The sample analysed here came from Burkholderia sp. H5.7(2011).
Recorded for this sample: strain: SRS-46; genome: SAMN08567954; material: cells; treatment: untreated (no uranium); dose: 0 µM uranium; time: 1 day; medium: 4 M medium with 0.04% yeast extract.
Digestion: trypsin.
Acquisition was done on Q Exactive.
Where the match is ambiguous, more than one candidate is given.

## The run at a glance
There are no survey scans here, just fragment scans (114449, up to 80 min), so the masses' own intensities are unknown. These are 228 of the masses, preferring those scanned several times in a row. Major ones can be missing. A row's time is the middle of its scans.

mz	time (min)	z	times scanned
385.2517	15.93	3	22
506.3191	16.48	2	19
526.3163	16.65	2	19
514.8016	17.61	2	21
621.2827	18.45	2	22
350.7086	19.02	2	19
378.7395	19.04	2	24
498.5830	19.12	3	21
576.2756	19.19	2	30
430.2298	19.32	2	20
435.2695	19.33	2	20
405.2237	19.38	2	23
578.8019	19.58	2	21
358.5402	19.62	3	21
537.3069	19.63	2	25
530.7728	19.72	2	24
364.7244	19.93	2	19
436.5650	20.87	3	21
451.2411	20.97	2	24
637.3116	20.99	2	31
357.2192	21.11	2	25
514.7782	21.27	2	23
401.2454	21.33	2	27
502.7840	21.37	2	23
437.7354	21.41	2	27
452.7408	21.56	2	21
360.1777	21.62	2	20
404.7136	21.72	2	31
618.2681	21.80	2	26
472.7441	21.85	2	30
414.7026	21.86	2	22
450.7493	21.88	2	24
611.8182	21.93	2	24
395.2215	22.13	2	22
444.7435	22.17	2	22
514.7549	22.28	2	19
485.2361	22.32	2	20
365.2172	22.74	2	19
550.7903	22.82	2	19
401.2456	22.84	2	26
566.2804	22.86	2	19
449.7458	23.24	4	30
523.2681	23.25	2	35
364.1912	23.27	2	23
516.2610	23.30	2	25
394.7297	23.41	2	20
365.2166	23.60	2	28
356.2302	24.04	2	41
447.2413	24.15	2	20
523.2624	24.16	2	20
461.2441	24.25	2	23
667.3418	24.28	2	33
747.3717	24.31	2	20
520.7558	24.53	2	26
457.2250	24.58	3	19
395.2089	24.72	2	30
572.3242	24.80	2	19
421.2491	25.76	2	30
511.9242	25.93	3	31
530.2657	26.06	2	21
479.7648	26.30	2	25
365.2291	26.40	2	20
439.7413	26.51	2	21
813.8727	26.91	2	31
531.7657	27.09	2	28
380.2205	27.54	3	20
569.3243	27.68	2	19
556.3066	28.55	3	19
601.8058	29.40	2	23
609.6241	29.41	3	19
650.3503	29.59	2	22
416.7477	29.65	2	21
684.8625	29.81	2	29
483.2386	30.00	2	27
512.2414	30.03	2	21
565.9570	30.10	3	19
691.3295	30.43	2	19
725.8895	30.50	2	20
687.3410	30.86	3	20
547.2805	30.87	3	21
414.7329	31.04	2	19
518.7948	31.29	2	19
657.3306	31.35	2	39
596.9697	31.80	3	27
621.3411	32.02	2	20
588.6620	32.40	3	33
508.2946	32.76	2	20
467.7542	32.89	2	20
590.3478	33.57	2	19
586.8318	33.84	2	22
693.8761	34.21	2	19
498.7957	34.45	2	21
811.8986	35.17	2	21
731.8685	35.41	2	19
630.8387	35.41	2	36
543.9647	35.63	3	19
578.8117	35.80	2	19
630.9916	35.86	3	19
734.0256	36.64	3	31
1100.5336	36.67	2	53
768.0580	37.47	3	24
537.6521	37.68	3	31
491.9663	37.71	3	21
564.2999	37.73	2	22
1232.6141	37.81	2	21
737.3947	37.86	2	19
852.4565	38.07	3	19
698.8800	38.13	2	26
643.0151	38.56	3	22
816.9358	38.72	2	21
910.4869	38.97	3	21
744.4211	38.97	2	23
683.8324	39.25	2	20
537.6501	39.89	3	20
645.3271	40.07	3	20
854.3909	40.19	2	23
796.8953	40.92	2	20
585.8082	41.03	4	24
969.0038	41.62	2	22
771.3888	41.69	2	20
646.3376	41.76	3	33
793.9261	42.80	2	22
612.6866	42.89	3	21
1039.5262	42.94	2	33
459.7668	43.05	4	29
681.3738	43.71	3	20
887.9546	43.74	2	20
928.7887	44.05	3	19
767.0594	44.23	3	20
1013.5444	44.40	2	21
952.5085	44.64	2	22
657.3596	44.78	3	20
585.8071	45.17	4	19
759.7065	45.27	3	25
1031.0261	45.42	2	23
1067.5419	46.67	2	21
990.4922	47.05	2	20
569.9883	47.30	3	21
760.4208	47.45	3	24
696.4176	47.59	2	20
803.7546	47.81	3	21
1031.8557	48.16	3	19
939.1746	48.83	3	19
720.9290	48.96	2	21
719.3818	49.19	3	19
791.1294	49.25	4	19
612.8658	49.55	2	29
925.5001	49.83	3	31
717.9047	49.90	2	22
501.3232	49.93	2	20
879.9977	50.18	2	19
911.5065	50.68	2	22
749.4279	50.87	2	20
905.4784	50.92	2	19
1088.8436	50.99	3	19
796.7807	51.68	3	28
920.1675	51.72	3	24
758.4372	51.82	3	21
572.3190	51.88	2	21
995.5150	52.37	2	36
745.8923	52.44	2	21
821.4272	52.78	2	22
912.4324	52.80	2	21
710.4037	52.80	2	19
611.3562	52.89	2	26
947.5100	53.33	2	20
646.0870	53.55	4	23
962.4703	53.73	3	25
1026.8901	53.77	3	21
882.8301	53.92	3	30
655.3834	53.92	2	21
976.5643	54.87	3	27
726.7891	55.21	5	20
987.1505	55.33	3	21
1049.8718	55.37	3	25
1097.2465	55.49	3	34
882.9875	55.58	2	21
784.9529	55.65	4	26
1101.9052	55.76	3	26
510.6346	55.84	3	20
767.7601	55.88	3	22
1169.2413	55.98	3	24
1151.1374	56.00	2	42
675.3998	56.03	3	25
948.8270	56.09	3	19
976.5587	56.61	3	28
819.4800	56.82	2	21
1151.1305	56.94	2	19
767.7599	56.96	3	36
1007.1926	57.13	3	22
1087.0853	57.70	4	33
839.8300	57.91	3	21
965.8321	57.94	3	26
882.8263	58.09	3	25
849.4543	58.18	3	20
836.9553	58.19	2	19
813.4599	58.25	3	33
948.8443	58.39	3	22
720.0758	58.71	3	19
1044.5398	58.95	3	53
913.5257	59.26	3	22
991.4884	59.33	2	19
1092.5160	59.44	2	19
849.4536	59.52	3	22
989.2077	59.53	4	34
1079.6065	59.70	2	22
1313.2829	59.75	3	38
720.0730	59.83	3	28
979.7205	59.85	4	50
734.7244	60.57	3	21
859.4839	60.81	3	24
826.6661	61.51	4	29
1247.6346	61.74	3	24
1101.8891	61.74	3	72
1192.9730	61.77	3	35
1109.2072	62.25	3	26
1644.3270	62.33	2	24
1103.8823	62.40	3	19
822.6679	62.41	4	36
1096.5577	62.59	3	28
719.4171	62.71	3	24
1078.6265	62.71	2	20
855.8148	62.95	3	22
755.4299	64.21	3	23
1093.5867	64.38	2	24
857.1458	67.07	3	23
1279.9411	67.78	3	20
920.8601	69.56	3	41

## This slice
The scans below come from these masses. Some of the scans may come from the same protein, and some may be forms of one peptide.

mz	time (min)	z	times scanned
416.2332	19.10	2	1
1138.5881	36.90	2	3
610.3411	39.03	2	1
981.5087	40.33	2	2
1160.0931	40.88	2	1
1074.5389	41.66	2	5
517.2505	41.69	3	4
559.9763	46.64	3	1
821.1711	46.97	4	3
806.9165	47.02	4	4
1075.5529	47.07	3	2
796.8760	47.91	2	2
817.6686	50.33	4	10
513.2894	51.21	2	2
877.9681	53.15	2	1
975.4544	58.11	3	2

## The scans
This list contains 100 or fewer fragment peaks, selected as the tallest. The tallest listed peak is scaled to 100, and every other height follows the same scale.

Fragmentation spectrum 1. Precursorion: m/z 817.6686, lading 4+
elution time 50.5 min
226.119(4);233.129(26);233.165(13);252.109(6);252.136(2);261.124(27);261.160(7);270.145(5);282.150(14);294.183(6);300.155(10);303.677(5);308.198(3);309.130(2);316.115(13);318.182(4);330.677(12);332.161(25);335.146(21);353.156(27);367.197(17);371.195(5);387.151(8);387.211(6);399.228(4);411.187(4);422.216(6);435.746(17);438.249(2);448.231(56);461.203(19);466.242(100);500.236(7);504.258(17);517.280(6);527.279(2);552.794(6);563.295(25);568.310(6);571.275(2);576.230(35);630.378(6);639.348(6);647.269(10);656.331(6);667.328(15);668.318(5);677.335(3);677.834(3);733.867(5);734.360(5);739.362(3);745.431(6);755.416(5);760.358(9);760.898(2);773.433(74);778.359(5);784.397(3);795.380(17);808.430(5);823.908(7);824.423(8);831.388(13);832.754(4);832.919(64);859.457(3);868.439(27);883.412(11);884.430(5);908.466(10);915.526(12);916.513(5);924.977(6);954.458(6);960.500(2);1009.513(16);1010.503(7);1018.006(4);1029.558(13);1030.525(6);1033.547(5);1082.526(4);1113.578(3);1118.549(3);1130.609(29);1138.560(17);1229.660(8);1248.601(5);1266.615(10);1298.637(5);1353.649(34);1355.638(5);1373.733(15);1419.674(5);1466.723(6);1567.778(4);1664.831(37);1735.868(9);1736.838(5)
Peaks accounted for: {"233.129": "int PY-CO", "252.109": "b2", "252.136": "int APT-H2O", "261.124": "int PY", "270.145": "int APT", "282.150": "b5^2", "300.155": "int DAL", "308.198": "int LPP", "316.115": "int AED", "330.677": "b6^2", "332.161": "int PYA", "335.146": "b3-H2O", "353.156": "b3", "367.197": "y3", "371.195": "int DALA", "387.151": "int AEDA", "399.228": "int PTIS", "435.746": "b8^2", "438.249": "a4", "448.231": "b4-H2O", "461.203": "int PYAE", "466.242": "b4", "504.258": "y4", "517.280": "b9^2", "552.794": "b10^2", "563.295": "b5", "568.310": "int PPLPY", "576.230": "int PYAED", "639.348": "int PPLPYA", "647.269": "int PYAEDA", "656.331": "int PTISQE", "667.328": "y5", "668.318": "y11-H2O^2", "677.335": "y11^2", "677.834": "y11^2 isotope", "733.867": "y12^2", "755.416": "b7-H2O", "773.433": "b7", "778.359": "y6-NH3", "784.397": "y13^2", "795.380": "y6", "823.908": "y14-H2O^2", "832.919": "y14^2", "868.439": "y15^2", "908.466": "y7", "924.977": "y16^2", "960.500": "y17^2", "1009.513": "y8", "1018.006": "y18^2", "1033.547": "b9", "1082.526": "y19^2", "1138.560": "y9", "1248.601": "y10-H2O", "1266.615": "y10", "1353.649": "y11", "1419.674": "b13", "1466.723": "y12", "1567.778": "y13", "1664.831": "y14", "1735.868": "y15"}
Hits:
1) [+43.0058]-AHTLPPLPYAEDALAPTISQETIQYHYGK | fairly confident
From: Superoxide dismutase (BGV66_15695, A0A107XGN0, Burkholderia ubonensis)

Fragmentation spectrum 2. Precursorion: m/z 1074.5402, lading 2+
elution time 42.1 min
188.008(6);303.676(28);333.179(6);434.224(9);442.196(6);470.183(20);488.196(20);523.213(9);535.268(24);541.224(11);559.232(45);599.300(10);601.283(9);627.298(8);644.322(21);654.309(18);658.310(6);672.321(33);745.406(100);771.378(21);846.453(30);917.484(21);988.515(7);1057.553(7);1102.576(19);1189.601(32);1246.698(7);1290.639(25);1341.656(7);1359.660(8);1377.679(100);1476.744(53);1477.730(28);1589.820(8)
Peaks accounted for: {"333.179": "y3", "434.224": "y4", "535.268": "y5", "541.224": "b6-H2O", "559.232": "b6", "599.300": "int PLTTAD", "644.322": "a7", "654.309": "b7-H2O", "672.321": "b7", "745.406": "y7", "771.378": "b8", "846.453": "y8", "917.484": "y9", "988.515": "y10", "1102.576": "y11", "1189.601": "y12", "1290.639": "y13", "1359.660": "y14-H2O", "1377.679": "y14", "1476.744": "y15", "1589.820": "y16"}
Hits:
1) ADGSLDIVSTSNAATPLTTADK | confident
From: Superoxide dismutase (BGV66_15695, A0A107XGN0, Burkholderia ubonensis)

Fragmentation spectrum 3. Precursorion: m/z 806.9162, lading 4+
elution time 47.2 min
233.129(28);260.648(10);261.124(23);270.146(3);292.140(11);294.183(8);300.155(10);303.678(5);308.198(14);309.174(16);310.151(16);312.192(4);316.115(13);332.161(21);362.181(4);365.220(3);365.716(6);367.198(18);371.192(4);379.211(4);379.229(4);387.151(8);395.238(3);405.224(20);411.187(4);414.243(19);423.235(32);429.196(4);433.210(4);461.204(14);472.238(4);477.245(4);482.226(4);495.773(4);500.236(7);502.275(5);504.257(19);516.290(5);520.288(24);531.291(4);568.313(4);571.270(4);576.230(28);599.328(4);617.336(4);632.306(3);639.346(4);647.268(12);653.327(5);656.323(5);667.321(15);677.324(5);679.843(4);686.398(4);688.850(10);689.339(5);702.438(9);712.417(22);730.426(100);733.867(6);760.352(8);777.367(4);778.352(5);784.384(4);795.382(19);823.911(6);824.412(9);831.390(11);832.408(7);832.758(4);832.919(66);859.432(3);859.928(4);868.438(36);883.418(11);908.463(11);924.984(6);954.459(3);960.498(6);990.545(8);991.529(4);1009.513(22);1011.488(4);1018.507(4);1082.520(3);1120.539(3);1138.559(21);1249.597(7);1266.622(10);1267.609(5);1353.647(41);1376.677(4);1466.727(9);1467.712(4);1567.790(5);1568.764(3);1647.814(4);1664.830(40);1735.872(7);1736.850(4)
Compared with scan 1, this peptide measures about 43.01 Da lighter. Shared peaks include scan 1's y13^2, y14, y14^2, y15, y15^2, y16^2, y17^2 and y19^2. Shifted by that mass, divided by the ion's charge: scan 1's b3 to 310.151, b4 to 423.235, b5 to 520.288, b5^2 to 260.648, b6^2 to 309.174.
Peaks accounted for: {"233.129": "int PY-CO", "260.648": "b5^2", "261.124": "int PY", "270.146": "int APT", "292.140": "b3-H2O", "294.183": "int TLP-H2O", "300.155": "int DAL", "308.198": "int LPP", "309.174": "b6^2", "310.151": "b3", "312.192": "int TLP", "316.115": "int AED", "332.161": "int PYA", "365.716": "b7^2", "367.198": "y3", "371.192": "int DALA", "387.151": "int AEDA", "395.238": "a4", "405.224": "b4-H2O", "414.243": "b8^2", "423.235": "b4", "429.196": "int EDAL", "461.204": "int PYAE", "472.238": "int QETI", "495.773": "b9^2", "502.275": "b5-H2O", "504.257": "y4", "520.288": "b5", "531.291": "b10^2", "568.313": "int PPLPY", "576.230": "int PYAED", "599.328": "b6-H2O", "617.336": "b6", "639.346": "int PPLPYA", "647.268": "int PYAEDA", "653.327": "b12^2", "656.323": "int PTISQE", "667.321": "y5", "677.324": "y11^2", "679.843": "b13-H2O^2", "688.850": "b13^2", "712.417": "b7-H2O", "730.426": "b7", "733.867": "y12^2", "778.352": "y6-NH3", "784.384": "y13^2", "795.382": "y6", "823.911": "y14-H2O^2", "824.412": "y14-NH3^2", "832.408": "y22^3", "832.919": "y14^2", "859.432": "y15-H2O^2", "859.928": "y15-NH3^2", "868.438": "y15^2", "908.463": "y7", "924.984": "y16^2", "960.498": "y17^2", "990.545": "b9", "1009.513": "y8", "1082.520": "y19^2", "1120.539": "y9-H2O", "1138.559": "y9", "1249.597": "y10-NH3", "1266.622": "y10", "1353.647": "y11", "1376.677": "b13", "1466.727": "y12", "1567.790": "y13", "1647.814": "y14-NH3", "1664.830": "y14", "1735.872": "y15"}
Hits:
1) AHTLPPLPYAEDALAPTISQETIQYHYGK | confident
From: Superoxide dismutase (BGV66_15695, A0A107XGN0, Burkholderia ubonensis)

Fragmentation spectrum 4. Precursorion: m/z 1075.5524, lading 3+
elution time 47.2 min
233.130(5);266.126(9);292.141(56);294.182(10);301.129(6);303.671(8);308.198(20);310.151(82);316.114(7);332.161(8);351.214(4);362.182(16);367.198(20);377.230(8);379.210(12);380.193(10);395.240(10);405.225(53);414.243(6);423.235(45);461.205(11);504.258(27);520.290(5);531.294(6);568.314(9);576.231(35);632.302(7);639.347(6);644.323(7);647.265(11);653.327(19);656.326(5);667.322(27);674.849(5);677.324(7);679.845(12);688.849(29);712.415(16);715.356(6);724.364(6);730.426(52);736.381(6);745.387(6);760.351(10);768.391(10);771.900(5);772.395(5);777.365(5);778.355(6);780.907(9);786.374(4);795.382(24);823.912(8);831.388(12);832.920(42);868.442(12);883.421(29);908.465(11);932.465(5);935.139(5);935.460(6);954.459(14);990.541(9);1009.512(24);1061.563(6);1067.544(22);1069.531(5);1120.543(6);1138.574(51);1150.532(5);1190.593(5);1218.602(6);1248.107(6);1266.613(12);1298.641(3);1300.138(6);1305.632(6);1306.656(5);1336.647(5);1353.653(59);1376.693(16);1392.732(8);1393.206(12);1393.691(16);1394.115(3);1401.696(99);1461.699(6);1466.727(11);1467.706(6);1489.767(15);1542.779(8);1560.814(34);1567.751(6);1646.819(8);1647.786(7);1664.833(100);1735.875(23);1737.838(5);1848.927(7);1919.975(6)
The same neutral mass as scan 3, at another charge and at about the same time. Recurring here: scan 3's y10, y11, y11^2, y12, y14, y14^2, y15 and y15^2.
Peaks accounted for: {"292.141": "b3-H2O", "301.129": "int YH", "308.198": "int LPP", "310.151": "b3", "316.114": "int AED", "332.161": "int PYA", "367.198": "y3", "395.240": "a4", "405.225": "b4-H2O", "414.243": "b8^2", "423.235": "b4", "461.205": "int PYAE", "504.258": "y4", "520.290": "b5", "531.294": "b10^2", "568.314": "int PPLPY", "576.231": "int PYAED", "639.347": "int PPLPYA", "644.323": "b12-H2O^2", "647.265": "int PYAEDA", "653.327": "b12^2", "656.326": "int PTISQE", "667.322": "y5", "677.324": "y11^2", "679.845": "b13-H2O^2", "688.849": "b13^2", "712.415": "b7-H2O", "730.426": "b7", "736.381": "b14-H2O^2", "745.387": "b14^2", "771.900": "b15-H2O^2", "772.395": "b15-H2O^2 isotope", "778.355": "y6-NH3", "780.907": "b15^2", "795.382": "y6", "823.912": "y14-H2O^2", "832.920": "y14^2", "868.442": "y15^2", "908.465": "y7", "990.541": "b9", "1009.512": "y8", "1069.531": "precursor-H2O^3", "1120.543": "y9-H2O", "1190.593": "y21-H2O^2", "1248.107": "y22^2", "1266.613": "y10", "1305.632": "b12", "1353.653": "y11", "1376.693": "b13", "1393.206": "y25-NH3^2", "1401.696": "y25^2", "1466.727": "y12", "1489.767": "b14", "1542.779": "b15-H2O", "1560.814": "b15", "1646.819": "y14-H2O", "1647.786": "y14-NH3", "1664.833": "y14", "1735.875": "y15", "1848.927": "y16", "1919.975": "y17"}
Hits:
1) AHTLPPLPYAEDALAPTISQETIQYHYGK | confident
From: Superoxide dismutase (BGV66_15695, A0A107XGN0, Burkholderia ubonensis)

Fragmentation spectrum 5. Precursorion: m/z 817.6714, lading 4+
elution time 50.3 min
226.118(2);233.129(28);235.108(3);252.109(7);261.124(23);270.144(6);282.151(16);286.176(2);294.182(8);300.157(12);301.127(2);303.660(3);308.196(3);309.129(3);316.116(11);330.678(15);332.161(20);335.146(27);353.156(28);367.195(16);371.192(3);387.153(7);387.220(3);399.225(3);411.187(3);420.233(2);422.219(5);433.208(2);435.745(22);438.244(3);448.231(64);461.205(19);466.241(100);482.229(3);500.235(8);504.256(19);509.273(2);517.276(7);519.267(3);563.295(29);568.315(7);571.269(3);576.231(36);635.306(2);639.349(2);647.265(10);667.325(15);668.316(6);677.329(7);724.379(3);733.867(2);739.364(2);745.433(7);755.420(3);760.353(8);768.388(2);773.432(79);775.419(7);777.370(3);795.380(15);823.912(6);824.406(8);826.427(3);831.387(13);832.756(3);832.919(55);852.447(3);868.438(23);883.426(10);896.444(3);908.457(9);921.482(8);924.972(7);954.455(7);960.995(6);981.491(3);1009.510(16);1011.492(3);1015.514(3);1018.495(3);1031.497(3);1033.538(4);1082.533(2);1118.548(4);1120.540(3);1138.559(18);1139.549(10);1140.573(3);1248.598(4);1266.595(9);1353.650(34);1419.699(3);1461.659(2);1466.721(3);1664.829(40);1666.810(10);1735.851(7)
Same precursor as scan 1 and at about the same time. Shared peaks include that scan's y12, y12^2, y14, y14^2, y15, y15^2, y16^2 and y19^2.
Peaks accounted for: {"233.129": "int PY-CO", "235.108": "int YA", "252.109": "b2", "261.124": "int PY", "270.144": "int APT", "282.151": "b5^2", "300.157": "int DAL", "301.127": "int YH", "308.196": "int LPP", "316.116": "int AED", "330.678": "b6^2", "332.161": "int PYA", "335.146": "b3-H2O", "353.156": "b3", "367.195": "y3", "371.192": "int DALA", "387.153": "int AEDA", "387.220": "b7^2", "399.225": "int PTIS", "435.745": "b8^2", "438.244": "a4", "448.231": "b4-H2O", "461.205": "int PYAE", "466.241": "b4", "504.256": "y4", "517.276": "b9^2", "563.295": "b5", "568.315": "int PPLPY", "576.231": "int PYAED", "639.349": "int PPLPYA", "647.265": "int PYAEDA", "667.325": "y5", "668.316": "y11-H2O^2", "677.329": "y11^2", "733.867": "y12^2", "745.433": "a7", "755.420": "b7-H2O", "773.432": "b7", "795.380": "y6", "823.912": "y14-H2O^2", "824.406": "y14-NH3^2", "832.919": "y14^2", "868.438": "y15^2", "908.457": "y7", "924.972": "y16^2", "1009.510": "y8", "1033.538": "b9", "1082.533": "y19^2", "1120.540": "y9-H2O", "1138.559": "y9", "1248.598": "y10-H2O", "1353.650": "y11", "1419.699": "b13", "1466.721": "y12", "1664.829": "y14", "1735.851": "y15"}
Hits:
1) [+43.0058]-AHTLPPLPYAEDALAPTISQETIQYHYGK | fairly confident
From: Superoxide dismutase (BGV66_15695, A0A107XGN0, Burkholderia ubonensis)

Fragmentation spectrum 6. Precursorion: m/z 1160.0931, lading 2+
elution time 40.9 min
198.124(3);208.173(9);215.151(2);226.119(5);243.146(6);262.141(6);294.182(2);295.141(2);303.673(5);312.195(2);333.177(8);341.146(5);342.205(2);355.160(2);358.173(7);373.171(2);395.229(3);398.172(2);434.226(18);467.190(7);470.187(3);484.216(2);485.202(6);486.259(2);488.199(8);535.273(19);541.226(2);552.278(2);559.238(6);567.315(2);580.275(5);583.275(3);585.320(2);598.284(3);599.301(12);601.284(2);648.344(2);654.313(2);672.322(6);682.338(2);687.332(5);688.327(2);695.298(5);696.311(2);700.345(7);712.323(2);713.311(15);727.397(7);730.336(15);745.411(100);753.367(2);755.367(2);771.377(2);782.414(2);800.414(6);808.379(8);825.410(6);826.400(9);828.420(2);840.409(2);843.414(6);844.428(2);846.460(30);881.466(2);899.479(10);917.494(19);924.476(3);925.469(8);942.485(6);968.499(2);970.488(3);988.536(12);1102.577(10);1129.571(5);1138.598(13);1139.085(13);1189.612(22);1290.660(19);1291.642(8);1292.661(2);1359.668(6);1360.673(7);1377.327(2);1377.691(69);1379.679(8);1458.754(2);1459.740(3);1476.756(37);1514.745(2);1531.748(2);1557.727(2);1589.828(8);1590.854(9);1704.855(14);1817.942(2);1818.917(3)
Compared with scan 2, the neutral mass is about 171.11 Da heavier. The peaks in common include scan 2's y9, y10, y11, y12, y13, y14, y15 and y16. Shifted by that mass: scan 2's b6 to 730.336 (b7 here), b7 to 843.414 (b8 here), b8 to 942.485 (b9 here).
Peaks accounted for: {"215.151": "a2", "226.119": "b2-NH3", "243.146": "b2", "262.141": "y2", "294.182": "int TPL-H2O", "312.195": "int TPL", "333.177": "y3", "341.146": "b3-NH3", "342.205": "int LDI", "358.173": "b3", "373.171": "int DGSL", "398.172": "b4-NH3", "434.226": "y4", "484.216": "b5-H2O", "485.202": "b5-NH3", "535.273": "y5", "598.284": "b6-NH3", "599.301": "int PLTTAD", "712.323": "b7-H2O", "713.311": "b7-NH3", "727.397": "y7-H2O", "730.336": "b7", "745.411": "y7", "825.410": "b8-H2O", "826.400": "b8-NH3", "843.414": "b8", "844.428": "y17-NH3^2", "846.460": "y8", "899.479": "y9-H2O", "917.494": "y9", "924.476": "b9-H2O", "925.469": "b9-NH3", "942.485": "b9", "988.536": "y10", "1102.577": "y11", "1189.612": "y12", "1290.660": "y13", "1359.668": "y14-H2O", "1360.673": "y14-NH3", "1377.691": "y14", "1458.754": "y15-H2O", "1459.740": "y15-NH3", "1476.756": "y15", "1557.727": "b16-NH3", "1589.828": "y16", "1704.855": "y17", "1817.942": "y18"}
Hits:
1) [+43.0058]-KADGSLDIVSTSNAATPLTTADK | leaning
2) K[+43.0058]ADGSLDIVSTSNAATPLTTADK | doubtful
Same sequence; the site is what is uncertain.
From: Superoxide dismutase (BGV66_15695, A0A107XGN0, Burkholderia ubonensis)

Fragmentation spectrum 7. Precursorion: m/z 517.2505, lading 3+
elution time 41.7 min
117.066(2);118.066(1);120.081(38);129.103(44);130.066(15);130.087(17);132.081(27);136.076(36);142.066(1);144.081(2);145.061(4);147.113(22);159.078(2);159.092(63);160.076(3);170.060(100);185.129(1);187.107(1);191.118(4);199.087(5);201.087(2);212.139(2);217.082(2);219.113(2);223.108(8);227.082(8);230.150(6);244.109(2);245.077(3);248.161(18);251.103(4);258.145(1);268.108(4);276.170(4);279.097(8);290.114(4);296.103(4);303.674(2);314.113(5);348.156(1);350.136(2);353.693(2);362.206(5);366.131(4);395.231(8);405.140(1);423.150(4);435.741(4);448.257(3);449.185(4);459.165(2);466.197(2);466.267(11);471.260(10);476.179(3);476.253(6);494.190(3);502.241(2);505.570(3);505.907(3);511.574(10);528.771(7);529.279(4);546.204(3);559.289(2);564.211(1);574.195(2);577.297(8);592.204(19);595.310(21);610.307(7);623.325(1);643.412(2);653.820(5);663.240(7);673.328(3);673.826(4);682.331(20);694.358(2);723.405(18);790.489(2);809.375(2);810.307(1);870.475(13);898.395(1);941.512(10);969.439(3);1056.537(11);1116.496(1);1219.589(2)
Peaks accounted for: {"117.066": "int GS-CO", "120.081": "imm(F)", "129.103": "y1-H2O", "130.087": "y1-NH3", "136.076": "imm(Y)", "145.061": "int GS", "147.113": "y1", "159.092": "imm(W)", "191.118": "int AF-CO", "201.087": "int EA", "219.113": "int AF", "223.108": "int SY-CO", "230.150": "y2-H2O", "244.109": "b2", "248.161": "y2", "251.103": "int SY", "258.145": "int KE", "276.170": "int FK", "279.097": "int YD", "348.156": "int EAF", "350.136": "int YDA", "353.693": "y6-NH3^2", "362.206": "y6^2", "366.131": "int SYD", "395.231": "y3", "423.150": "int GSYD", "435.741": "y7^2", "448.257": "y4-H2O", "466.267": "y4", "471.260": "y8^2", "476.253": "int AFKE", "511.574": "precursor-NH3^3", "528.771": "y9^2", "577.297": "y5-H2O", "595.310": "y5", "610.307": "y10^2", "653.820": "y11^2", "673.328": "y12-H2O^2", "673.826": "y12-H2O^2 isotope", "682.331": "y12^2", "723.405": "y6", "870.475": "y7", "941.512": "y8", "1056.537": "y9"}
Hits:
1) WGSYDAFKEAFTK | confident
From: Superoxide dismutase (BGV66_15695, A0A107XGN0, Burkholderia ubonensis)

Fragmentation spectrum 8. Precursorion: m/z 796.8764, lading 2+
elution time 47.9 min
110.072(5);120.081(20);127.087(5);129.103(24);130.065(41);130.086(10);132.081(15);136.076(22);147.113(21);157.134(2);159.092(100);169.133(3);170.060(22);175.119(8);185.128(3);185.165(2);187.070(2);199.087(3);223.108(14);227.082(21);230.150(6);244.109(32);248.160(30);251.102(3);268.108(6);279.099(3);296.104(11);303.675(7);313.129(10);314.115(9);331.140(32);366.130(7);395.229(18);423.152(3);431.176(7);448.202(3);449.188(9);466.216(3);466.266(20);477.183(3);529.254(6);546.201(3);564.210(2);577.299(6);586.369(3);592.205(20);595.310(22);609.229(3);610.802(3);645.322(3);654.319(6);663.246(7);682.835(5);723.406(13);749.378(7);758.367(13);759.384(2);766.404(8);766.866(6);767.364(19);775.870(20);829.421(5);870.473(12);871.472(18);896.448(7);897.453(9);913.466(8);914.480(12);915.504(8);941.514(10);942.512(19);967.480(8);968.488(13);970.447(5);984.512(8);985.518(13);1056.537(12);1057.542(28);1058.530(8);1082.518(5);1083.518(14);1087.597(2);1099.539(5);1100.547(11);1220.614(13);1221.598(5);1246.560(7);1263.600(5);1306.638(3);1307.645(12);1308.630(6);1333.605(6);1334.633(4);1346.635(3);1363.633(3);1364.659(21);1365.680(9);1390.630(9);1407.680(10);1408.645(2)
Against scan 7, the neutral mass is about 43.01 Da heavier. Shared peaks include that scan's b2, y1, y2, y3, y4 and y5. Moved by the same mass: that scan's y6 to 766.404, y7 to 913.466, y8 to 984.512, y9 to 1099.539.
Peaks accounted for: {"120.081": "imm(F)", "129.103": "y1-H2O", "130.086": "y1-NH3", "136.076": "imm(Y)", "147.113": "y1", "159.092": "imm(W)", "230.150": "y2-H2O", "244.109": "b2", "248.160": "y2", "313.129": "b3-H2O", "331.140": "b3", "366.130": "int SYD", "395.229": "y3", "423.152": "int GSYD", "466.266": "y4", "577.299": "y5-H2O", "595.310": "y5", "609.229": "b5", "749.378": "y6-NH3", "766.404": "y6", "896.448": "y7-NH3", "913.466": "y7", "967.480": "y8-NH3", "984.512": "y8", "1082.518": "y9-NH3", "1099.539": "y9"}
Hits:
1) WGSYDAFK[+43.0058]EAFTK | fairly confident
From: Superoxide dismutase (BGV66_15695, A0A107XGN0, Burkholderia ubonensis)

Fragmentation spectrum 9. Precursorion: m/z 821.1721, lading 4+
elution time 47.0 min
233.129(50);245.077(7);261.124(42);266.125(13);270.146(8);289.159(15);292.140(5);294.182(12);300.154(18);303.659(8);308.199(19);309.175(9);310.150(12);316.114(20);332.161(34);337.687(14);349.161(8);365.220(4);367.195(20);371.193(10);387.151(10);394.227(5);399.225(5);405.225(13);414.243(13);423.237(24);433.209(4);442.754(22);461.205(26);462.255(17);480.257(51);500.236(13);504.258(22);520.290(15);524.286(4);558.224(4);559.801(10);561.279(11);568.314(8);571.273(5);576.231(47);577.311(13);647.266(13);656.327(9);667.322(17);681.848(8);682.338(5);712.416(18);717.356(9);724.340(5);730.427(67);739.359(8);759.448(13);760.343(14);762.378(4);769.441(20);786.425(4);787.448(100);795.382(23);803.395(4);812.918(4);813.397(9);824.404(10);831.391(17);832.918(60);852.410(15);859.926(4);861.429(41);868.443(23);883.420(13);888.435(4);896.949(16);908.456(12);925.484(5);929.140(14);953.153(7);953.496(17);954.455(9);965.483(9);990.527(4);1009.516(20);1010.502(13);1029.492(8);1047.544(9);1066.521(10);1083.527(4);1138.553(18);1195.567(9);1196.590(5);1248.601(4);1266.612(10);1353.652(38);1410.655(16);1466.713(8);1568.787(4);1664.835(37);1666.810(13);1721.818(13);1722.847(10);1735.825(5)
Relative to scan 3, this peptide measures about 57.02 Da heavier. Shared peaks include scan 3's y8, y9, y10, y11, y12, y14, y14^2 and y15^2. Shifted by that mass, divided by the ion's charge: scan 3's b4 to 480.257, b5 to 577.311, b5^2 to 289.159, b6^2 to 337.687, b7 to 787.448.
Peaks accounted for: {"233.129": "int PY-CO", "245.077": "int ED", "261.124": "int PY", "266.125": "b2", "270.146": "int APT", "289.159": "b5^2", "300.154": "int DAL", "308.199": "int LPP", "316.114": "int AED", "332.161": "int PYA", "337.687": "b6^2", "349.161": "b3-H2O", "367.195": "y3", "371.193": "int DALA", "387.151": "int AEDA", "394.227": "b7^2", "399.225": "int PTIS", "442.754": "b8^2", "461.205": "int PYAE", "480.257": "b4", "504.258": "y4", "524.286": "b9^2", "559.801": "b10^2", "568.314": "int PPLPY", "576.231": "int PYAED", "577.311": "b5", "647.266": "int PYAEDA", "656.327": "int PTISQE", "667.322": "y5", "681.848": "b12^2", "717.356": "b13^2", "759.448": "a7", "769.441": "b7-H2O", "787.448": "b7", "795.382": "y6", "824.404": "y14-NH3^2", "832.918": "y14^2", "859.926": "y15-NH3^2", "868.443": "y15^2", "908.456": "y7", "1009.516": "y8", "1138.553": "y9", "1248.601": "y10-H2O", "1266.612": "y10", "1353.652": "y11", "1466.713": "y12", "1664.835": "y14"}
Hits:
1) AH[+57.0215]TLPPLPYAEDALAPTISQETIQYHYGK | tentative
2) [+57.0215]-AHTLPPLPYAEDALAPTISQETIQYHYGK | doubtful
Same sequence; the site is what is uncertain.
From: Superoxide dismutase (BGV66_15695, A0A107XGN0, Burkholderia ubonensis), if the peptide is right

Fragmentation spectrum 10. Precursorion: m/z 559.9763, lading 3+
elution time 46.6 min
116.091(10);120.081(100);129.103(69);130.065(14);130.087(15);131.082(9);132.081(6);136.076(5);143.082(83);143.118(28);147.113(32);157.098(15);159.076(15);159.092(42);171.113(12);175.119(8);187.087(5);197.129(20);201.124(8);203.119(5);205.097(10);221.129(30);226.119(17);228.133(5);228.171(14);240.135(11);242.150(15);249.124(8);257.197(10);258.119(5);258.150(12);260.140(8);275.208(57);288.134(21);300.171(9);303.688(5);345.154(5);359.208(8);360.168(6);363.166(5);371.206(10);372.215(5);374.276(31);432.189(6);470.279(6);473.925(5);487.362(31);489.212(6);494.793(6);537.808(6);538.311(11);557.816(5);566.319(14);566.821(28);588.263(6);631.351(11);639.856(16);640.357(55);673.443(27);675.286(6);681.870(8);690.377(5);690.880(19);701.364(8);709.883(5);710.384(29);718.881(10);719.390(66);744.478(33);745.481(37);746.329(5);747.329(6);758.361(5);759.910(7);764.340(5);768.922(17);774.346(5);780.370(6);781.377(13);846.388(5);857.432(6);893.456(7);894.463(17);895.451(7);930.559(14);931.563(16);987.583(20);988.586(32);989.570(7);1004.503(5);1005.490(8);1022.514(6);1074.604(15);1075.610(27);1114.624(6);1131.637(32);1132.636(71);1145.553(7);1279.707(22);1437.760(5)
Peaks accounted for: {"120.081": "imm(F)", "129.103": "y1-H2O", "130.087": "y1-NH3", "131.082": "int GT-CO", "143.082": "b2", "143.118": "int AV-CO", "147.113": "y1", "157.098": "int VG", "159.076": "int GT", "159.092": "imm(W)", "171.113": "int AV", "205.097": "int FG", "221.129": "int TF-CO", "228.133": "int AVG", "228.171": "int VK", "242.150": "b3", "249.124": "int TF", "257.197": "y2-H2O", "275.208": "y2", "300.171": "int WL", "363.166": "int GTFG", "371.206": "int AWL", "374.276": "y3", "470.279": "int AWLV", "487.362": "y4", "537.808": "y9^2", "566.319": "y10^2", "639.856": "y11^2", "673.443": "y5", "681.870": "y12-NH3^2", "690.377": "y12^2", "709.883": "y13-H2O^2", "710.384": "y13-NH3^2", "718.881": "y13^2", "744.478": "y6", "759.910": "y14-NH3^2", "930.559": "y7", "931.563": "y7 isotope", "987.583": "y8", "1005.490": "b11", "1074.604": "y9", "1131.637": "y10"}
Hits:
1) AAVGTFGSGWAWLVKK | confident
From: Superoxide dismutase (BGV66_15695, A0A107XGN0, Burkholderia ubonensis)

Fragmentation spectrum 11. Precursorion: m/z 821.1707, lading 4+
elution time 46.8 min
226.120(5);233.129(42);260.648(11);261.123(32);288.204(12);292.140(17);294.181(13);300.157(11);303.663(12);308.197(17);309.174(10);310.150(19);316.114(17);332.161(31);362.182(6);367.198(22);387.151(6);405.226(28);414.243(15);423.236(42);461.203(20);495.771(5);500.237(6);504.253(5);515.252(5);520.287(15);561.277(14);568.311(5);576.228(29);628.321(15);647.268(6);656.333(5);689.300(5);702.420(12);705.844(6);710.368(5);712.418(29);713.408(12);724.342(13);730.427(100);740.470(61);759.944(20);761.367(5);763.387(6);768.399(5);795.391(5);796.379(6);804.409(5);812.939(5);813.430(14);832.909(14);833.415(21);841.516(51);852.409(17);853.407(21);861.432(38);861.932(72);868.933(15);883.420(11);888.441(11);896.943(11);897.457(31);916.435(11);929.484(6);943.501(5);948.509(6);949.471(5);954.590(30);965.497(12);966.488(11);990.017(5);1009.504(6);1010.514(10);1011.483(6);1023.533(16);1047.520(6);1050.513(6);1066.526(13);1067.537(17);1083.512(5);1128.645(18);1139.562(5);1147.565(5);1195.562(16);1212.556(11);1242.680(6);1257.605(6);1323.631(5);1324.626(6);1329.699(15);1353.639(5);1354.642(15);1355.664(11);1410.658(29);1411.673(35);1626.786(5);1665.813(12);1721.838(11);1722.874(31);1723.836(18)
Compared with scan 3, this peptide measures about 57.02 Da heavier. The peaks in common include scan 3's b4, b5, b5^2, b6^2, b7, b8^2, b9^2 and y3. Moved by the same mass: that scan's y4 to 561.277, y5 to 724.342, y6 to 852.409, y7 to 965.497, y8 to 1066.526.
Peaks accounted for: {"260.648": "b5^2", "292.140": "b3-H2O", "300.157": "int DAL", "308.197": "int LPP", "309.174": "b6^2", "310.150": "b3", "316.114": "int AED", "332.161": "int PYA", "367.198": "y3", "387.151": "int AEDA", "405.226": "b4-H2O", "414.243": "b8^2", "423.236": "b4", "461.203": "int PYAE", "495.771": "b9^2", "520.287": "b5", "561.277": "y4", "568.311": "int PPLPY", "576.228": "int PYAED", "647.268": "int PYAEDA", "705.844": "y11^2", "712.418": "b7-H2O", "724.342": "y5", "730.427": "b7", "852.409": "y6", "861.432": "y14^2", "861.932": "y14^2 isotope", "888.441": "y15-NH3^2", "896.943": "y15^2", "965.497": "y7", "1066.526": "y8", "1067.537": "y8 isotope", "1195.562": "y9", "1323.631": "y10", "1324.626": "y23-NH3^2", "1410.658": "y11", "1411.673": "y11 isotope", "1721.838": "y14"}
Hits:
1) AHTLPPLPYAEDALAPTISQETIQYH[+57.0215]YGK | leaning
From: Superoxide dismutase (BGV66_15695, A0A107XGN0, Burkholderia ubonensis), if the peptide is right

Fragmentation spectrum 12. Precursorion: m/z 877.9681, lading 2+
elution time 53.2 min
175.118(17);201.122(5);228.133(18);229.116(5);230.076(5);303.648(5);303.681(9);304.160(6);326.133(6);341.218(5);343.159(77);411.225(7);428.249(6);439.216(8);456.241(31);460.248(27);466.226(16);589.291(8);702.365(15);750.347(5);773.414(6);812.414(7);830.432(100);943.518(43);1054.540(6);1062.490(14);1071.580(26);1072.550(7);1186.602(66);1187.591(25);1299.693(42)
Peaks accounted for: {"175.118": "y1", "201.122": "int DL-CO", "228.133": "b2", "229.116": "int DL", "230.076": "int ND", "304.160": "y2", "326.133": "b3-NH3", "343.159": "b3", "428.249": "a4", "439.216": "b4-NH3", "456.241": "b4", "460.248": "y4", "589.291": "y5", "773.414": "y7", "812.414": "b7", "830.432": "y8", "943.518": "y9", "1054.540": "y10-NH3", "1071.580": "y10", "1186.602": "y11", "1299.693": "y12"}
Hits:
1) LNDLLDQIGALEGVER | confident
From: AsnC family transcriptional regulator (WJ33_10500, A0A103QMW8, Burkholderia ubonensis)

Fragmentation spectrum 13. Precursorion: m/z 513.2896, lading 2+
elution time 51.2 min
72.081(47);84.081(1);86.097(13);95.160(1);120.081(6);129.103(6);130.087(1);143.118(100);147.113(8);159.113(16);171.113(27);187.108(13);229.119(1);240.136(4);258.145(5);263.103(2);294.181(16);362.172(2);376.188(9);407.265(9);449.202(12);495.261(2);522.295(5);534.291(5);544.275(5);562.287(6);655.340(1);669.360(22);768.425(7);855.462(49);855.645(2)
Peaks accounted for: {"72.081": "imm(V)", "84.081": "imm(K-NH3)", "86.097": "imm(L/I)", "120.081": "imm(F)", "129.103": "y1-H2O", "130.087": "y1-NH3", "143.118": "a2", "147.113": "y1", "159.113": "int VS-CO", "171.113": "b2", "187.108": "int VS", "229.119": "int DL", "240.136": "b3-H2O", "258.145": "b3", "263.103": "int FD", "294.181": "y2", "362.172": "int VFD", "376.188": "int FDL", "407.265": "y3", "449.202": "int SVFD", "522.295": "y4", "669.360": "y5", "768.425": "y6", "855.462": "y7"}
Hits:
1) AVSVFDLFK | confident
From: L-serine dehydratase (DM43_5927, A0AA88ZAZ9, Burkholderia cepacia)

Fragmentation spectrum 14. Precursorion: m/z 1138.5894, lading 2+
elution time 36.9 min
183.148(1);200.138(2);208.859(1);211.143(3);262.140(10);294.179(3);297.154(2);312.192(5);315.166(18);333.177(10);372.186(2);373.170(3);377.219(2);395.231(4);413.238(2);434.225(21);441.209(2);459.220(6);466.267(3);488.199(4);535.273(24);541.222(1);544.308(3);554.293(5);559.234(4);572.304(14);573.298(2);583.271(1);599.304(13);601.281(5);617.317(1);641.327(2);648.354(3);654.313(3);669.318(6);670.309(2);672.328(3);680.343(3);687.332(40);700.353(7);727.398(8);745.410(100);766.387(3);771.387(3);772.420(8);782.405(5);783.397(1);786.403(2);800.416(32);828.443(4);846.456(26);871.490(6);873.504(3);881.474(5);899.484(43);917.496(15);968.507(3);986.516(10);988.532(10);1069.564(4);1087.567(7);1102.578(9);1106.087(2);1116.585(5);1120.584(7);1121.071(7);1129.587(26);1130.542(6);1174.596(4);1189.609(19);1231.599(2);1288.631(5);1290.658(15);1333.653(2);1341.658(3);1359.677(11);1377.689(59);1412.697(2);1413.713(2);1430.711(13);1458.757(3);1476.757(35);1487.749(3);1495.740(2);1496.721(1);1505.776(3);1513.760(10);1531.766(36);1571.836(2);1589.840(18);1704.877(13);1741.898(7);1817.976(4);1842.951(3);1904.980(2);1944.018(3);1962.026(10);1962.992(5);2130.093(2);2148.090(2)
Relative to scan 2, this peptide measures about 128.10 Da heavier. The peaks in common include that scan's y9, y10, y11, y12, y13, y14, y15 and y16. Moved by the same mass: that scan's b6 to 687.332 (b7 here), b7 to 800.416 (b8 here), b8 to 899.484 (b9 here).
Peaks accounted for: {"183.148": "int PL-CO", "200.138": "b2", "211.143": "int PL", "262.140": "y2", "294.179": "int TPL-H2O", "297.154": "b3-H2O", "312.192": "int TPL", "315.166": "b3", "333.177": "y3", "372.186": "b4", "373.170": "int DGSL", "413.238": "int TPLT", "434.225": "y4", "441.209": "b5-H2O", "459.220": "b5", "535.273": "y5", "544.308": "a6", "554.293": "b6-H2O", "572.304": "b6", "599.304": "int PLTTAD", "648.354": "y6", "669.318": "b7-H2O", "670.309": "b7-NH3", "680.343": "b14^2", "687.332": "b7", "727.398": "y7-H2O", "745.410": "y7", "766.387": "b16^2", "772.420": "a8", "782.405": "b8-H2O", "783.397": "b8-NH3", "800.416": "b8", "828.443": "y8-H2O", "846.456": "y8", "871.490": "a9", "881.474": "b9-H2O", "899.484": "b9", "917.496": "y9", "968.507": "b10-H2O", "986.516": "b10", "988.532": "y10", "1069.564": "b11-H2O", "1087.567": "b11", "1102.578": "y11", "1129.587": "precursor-H2O^2", "1174.596": "b12", "1189.609": "y12", "1288.631": "b13", "1290.658": "y13", "1341.658": "b14-H2O", "1359.677": "b14", "1377.689": "y14", "1412.697": "b15-H2O", "1430.711": "b15", "1458.757": "y15-H2O", "1476.757": "y15", "1513.760": "b16-H2O", "1531.766": "b16", "1571.836": "y16-H2O", "1589.840": "y16", "1704.877": "y17", "1741.898": "b18", "1842.951": "b19", "1904.980": "y19", "2148.090": "y22"}
Hits:
1) KADGSLDIVSTSNAATPLTTADK | confident
From: Superoxide dismutase (BGV66_15695, A0A107XGN0, Burkholderia ubonensis)

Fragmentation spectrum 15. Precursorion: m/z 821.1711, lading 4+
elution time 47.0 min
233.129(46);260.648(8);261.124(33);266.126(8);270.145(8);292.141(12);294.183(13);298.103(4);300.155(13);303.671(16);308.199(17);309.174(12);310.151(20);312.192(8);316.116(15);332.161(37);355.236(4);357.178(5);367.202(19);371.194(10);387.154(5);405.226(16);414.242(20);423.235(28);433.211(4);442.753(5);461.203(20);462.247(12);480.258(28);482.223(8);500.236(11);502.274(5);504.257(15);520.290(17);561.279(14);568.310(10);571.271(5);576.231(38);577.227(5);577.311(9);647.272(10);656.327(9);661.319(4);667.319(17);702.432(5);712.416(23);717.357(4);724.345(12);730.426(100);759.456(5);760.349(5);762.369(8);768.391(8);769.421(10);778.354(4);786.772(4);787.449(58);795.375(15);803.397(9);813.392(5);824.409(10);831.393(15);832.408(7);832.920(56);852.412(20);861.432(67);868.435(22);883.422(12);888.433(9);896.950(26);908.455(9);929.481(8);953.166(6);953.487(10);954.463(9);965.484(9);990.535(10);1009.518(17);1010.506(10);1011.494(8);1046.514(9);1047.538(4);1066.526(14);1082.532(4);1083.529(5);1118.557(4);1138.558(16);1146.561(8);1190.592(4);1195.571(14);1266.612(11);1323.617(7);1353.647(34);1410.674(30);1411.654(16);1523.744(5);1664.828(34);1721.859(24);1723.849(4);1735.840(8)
Peaks accounted for: {"233.129": "int PY-CO", "260.648": "b5^2", "261.124": "int PY", "270.145": "int APT", "292.141": "b3-H2O", "294.183": "int TLP-H2O", "298.103": "int AED-H2O", "300.155": "int DAL", "308.199": "int LPP", "309.174": "b6^2", "310.151": "b3", "312.192": "int TLP", "316.116": "int AED", "332.161": "int PYA", "367.202": "y3", "371.194": "int DALA", "387.154": "int AEDA", "405.226": "b4-H2O", "414.242": "b8^2", "423.235": "b4", "461.203": "int PYAE", "502.274": "b5-H2O", "504.257": "y4", "520.290": "b5", "568.310": "int PPLPY", "576.231": "int PYAED", "667.319": "y5", "702.432": "a7", "712.416": "b7-H2O", "730.426": "b7", "762.369": "y12^2", "778.354": "y6-NH3", "795.375": "y6", "852.412": "y14-H2O^2", "861.432": "y14^2", "888.433": "y15-NH3^2", "896.950": "y15^2", "908.455": "y7", "953.487": "y16^2", "990.535": "b9", "1009.518": "y8", "1046.514": "y18^2", "1146.561": "y20^2", "1195.571": "y9", "1323.617": "y10", "1410.674": "y11", "1523.744": "y12", "1721.859": "y14"}
Hits:
1) AHTLPPLPYAEDALAPTISQE[+57.0215]TIQYHYGK | doubtful
2) AHTLPPLPYAED[+57.0215]ALAPTISQETIQYHYGK | doubtful
Same sequence; the site is what is uncertain.
From: Superoxide dismutase (BGV66_15695, A0A107XGN0, Burkholderia ubonensis), if the peptide is right

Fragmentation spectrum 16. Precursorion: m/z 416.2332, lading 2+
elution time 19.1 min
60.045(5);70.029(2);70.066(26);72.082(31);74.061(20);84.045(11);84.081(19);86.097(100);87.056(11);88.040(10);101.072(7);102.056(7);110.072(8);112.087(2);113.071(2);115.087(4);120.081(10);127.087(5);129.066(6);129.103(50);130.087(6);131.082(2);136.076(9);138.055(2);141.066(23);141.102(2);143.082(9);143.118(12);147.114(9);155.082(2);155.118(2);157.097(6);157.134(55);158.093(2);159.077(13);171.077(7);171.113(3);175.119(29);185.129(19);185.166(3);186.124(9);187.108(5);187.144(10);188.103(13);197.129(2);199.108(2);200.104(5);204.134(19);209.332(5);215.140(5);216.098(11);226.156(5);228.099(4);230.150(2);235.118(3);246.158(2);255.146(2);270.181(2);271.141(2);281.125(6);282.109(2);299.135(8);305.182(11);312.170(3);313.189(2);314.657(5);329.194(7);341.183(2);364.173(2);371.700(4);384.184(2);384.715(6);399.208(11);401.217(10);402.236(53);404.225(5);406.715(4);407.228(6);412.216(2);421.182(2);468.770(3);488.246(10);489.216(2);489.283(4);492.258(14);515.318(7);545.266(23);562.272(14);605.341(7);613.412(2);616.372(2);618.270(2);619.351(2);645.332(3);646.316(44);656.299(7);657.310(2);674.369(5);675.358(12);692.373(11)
Peaks accounted for: -
Hits: none found

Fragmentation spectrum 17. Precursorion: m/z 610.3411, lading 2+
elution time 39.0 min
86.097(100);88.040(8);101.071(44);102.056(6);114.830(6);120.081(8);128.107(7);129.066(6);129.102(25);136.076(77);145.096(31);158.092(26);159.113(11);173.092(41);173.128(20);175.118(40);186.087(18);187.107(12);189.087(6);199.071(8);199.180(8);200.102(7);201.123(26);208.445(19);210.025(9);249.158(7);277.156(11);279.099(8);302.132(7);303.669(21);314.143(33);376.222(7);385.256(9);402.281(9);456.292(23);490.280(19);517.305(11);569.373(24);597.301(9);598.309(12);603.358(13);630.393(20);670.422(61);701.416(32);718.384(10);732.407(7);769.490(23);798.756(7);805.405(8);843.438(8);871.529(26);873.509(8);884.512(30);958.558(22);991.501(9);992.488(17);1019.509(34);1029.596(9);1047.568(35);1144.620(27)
Peaks accounted for: {"86.097": "imm(L/I)", "88.040": "imm(D)", "136.076": "imm(Y)", "145.096": "a2", "158.092": "y1-NH3", "173.092": "b2", "173.128": "int VT-CO", "175.118": "y1", "201.123": "int VT", "279.099": "int YD", "385.256": "y3", "456.292": "y4", "569.373": "y5", "670.422": "y6", "769.490": "y7", "884.512": "y8", "1047.568": "y9"}
Hits:
1) TAYDVTLAPIR | confident
From: Type VI secretion protein (DM43_6210, A0AA88Z6Q8, Burkholderia cepacia)

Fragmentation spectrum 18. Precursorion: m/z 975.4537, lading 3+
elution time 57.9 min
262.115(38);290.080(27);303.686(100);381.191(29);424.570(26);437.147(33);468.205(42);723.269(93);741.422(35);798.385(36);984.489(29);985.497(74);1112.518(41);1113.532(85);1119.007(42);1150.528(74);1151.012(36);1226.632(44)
Peaks accounted for: -
Hits: unknown

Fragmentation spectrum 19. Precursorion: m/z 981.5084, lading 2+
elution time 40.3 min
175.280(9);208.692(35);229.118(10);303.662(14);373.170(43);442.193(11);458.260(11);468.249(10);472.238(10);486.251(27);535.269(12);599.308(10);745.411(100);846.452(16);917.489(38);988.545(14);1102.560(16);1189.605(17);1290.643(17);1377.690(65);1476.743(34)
Relative to scan 2, the neutral mass is about 186.06 Da lighter. Recurring here: that scan's y7, y8, y9, y11, y12, y13, y14 and y15. Shifted by that mass: scan 2's b6 to 373.170 (b4 here), b7 to 486.251 (b5 here).
Peaks accounted for: {"229.118": "int LD", "373.170": "b4", "458.260": "a5", "468.249": "b5-H2O", "486.251": "b5", "535.269": "y5", "745.411": "y7", "846.452": "y8", "917.489": "y9", "988.545": "y10", "1102.560": "y11", "1189.605": "y12", "1290.643": "y13", "1377.690": "y14", "1476.743": "y15"}
Hits:
1) GSLDIVSTSNAATPLTTADK | confident
From: Superoxide dismutase (BGV66_15695, A0A107XGN0, Burkholderia ubonensis)

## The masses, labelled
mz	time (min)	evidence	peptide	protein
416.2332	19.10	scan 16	unlabelled	-
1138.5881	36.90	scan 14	KADGSLDIVSTSNAATPLTTADK	Superoxide dismutase (A0A107XGN0)
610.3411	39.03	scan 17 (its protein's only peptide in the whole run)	TAYDVTLAPIR	Type VI secretion protein (A0AA88Z6Q8) (rests on one peptide)
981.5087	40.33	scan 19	GSLDIVSTSNAATPLTTADK	Superoxide dismutase (A0A107XGN0)
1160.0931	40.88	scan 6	[+43.0058]-KADGSLDIVSTSNAATPLTTADK (site uncertain)	Superoxide dismutase (A0A107XGN0)
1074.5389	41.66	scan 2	ADGSLDIVSTSNAATPLTTADK	Superoxide dismutase (A0A107XGN0)
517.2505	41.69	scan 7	WGSYDAFKEAFTK	Superoxide dismutase (A0A107XGN0)
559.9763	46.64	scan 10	AAVGTFGSGWAWLVKK	Superoxide dismutase (A0A107XGN0)
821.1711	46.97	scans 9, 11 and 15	AHTLPPLPYAEDALAPTISQETIQYH[+57.0215]YGK (uncertain)	Superoxide dismutase (A0A107XGN0), if the peptide is right
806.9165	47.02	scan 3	AHTLPPLPYAEDALAPTISQETIQYHYGK	Superoxide dismutase (A0A107XGN0)
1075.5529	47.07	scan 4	AHTLPPLPYAEDALAPTISQETIQYHYGK	Superoxide dismutase (A0A107XGN0)
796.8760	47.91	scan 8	WGSYDAFK[+43.0058]EAFTK	Superoxide dismutase (A0A107XGN0)
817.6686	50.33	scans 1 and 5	[+43.0058]-AHTLPPLPYAEDALAPTISQETIQYHYGK	Superoxide dismutase (A0A107XGN0)
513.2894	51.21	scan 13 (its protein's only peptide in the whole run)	AVSVFDLFK	L-serine dehydratase (A0AA88ZAZ9) (rests on one peptide)
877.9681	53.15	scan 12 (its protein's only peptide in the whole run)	LNDLLDQIGALEGVER	AsnC family transcriptional regulator (A0A103QMW8) (rests on one peptide)
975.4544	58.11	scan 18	unlabelled	-

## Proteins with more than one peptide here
- Scans 1, 2, 3, 4, 5, 6, 7, 8, 10, 14 and 19: 6 peptides of Superoxide dismutase (BGV66_15695, A0A107XGN0, Burkholderia ubonensis). These scans cover residues 2-30 and 101-151 of its 192 residues. Scans 9, 11 and 15 may belong here too.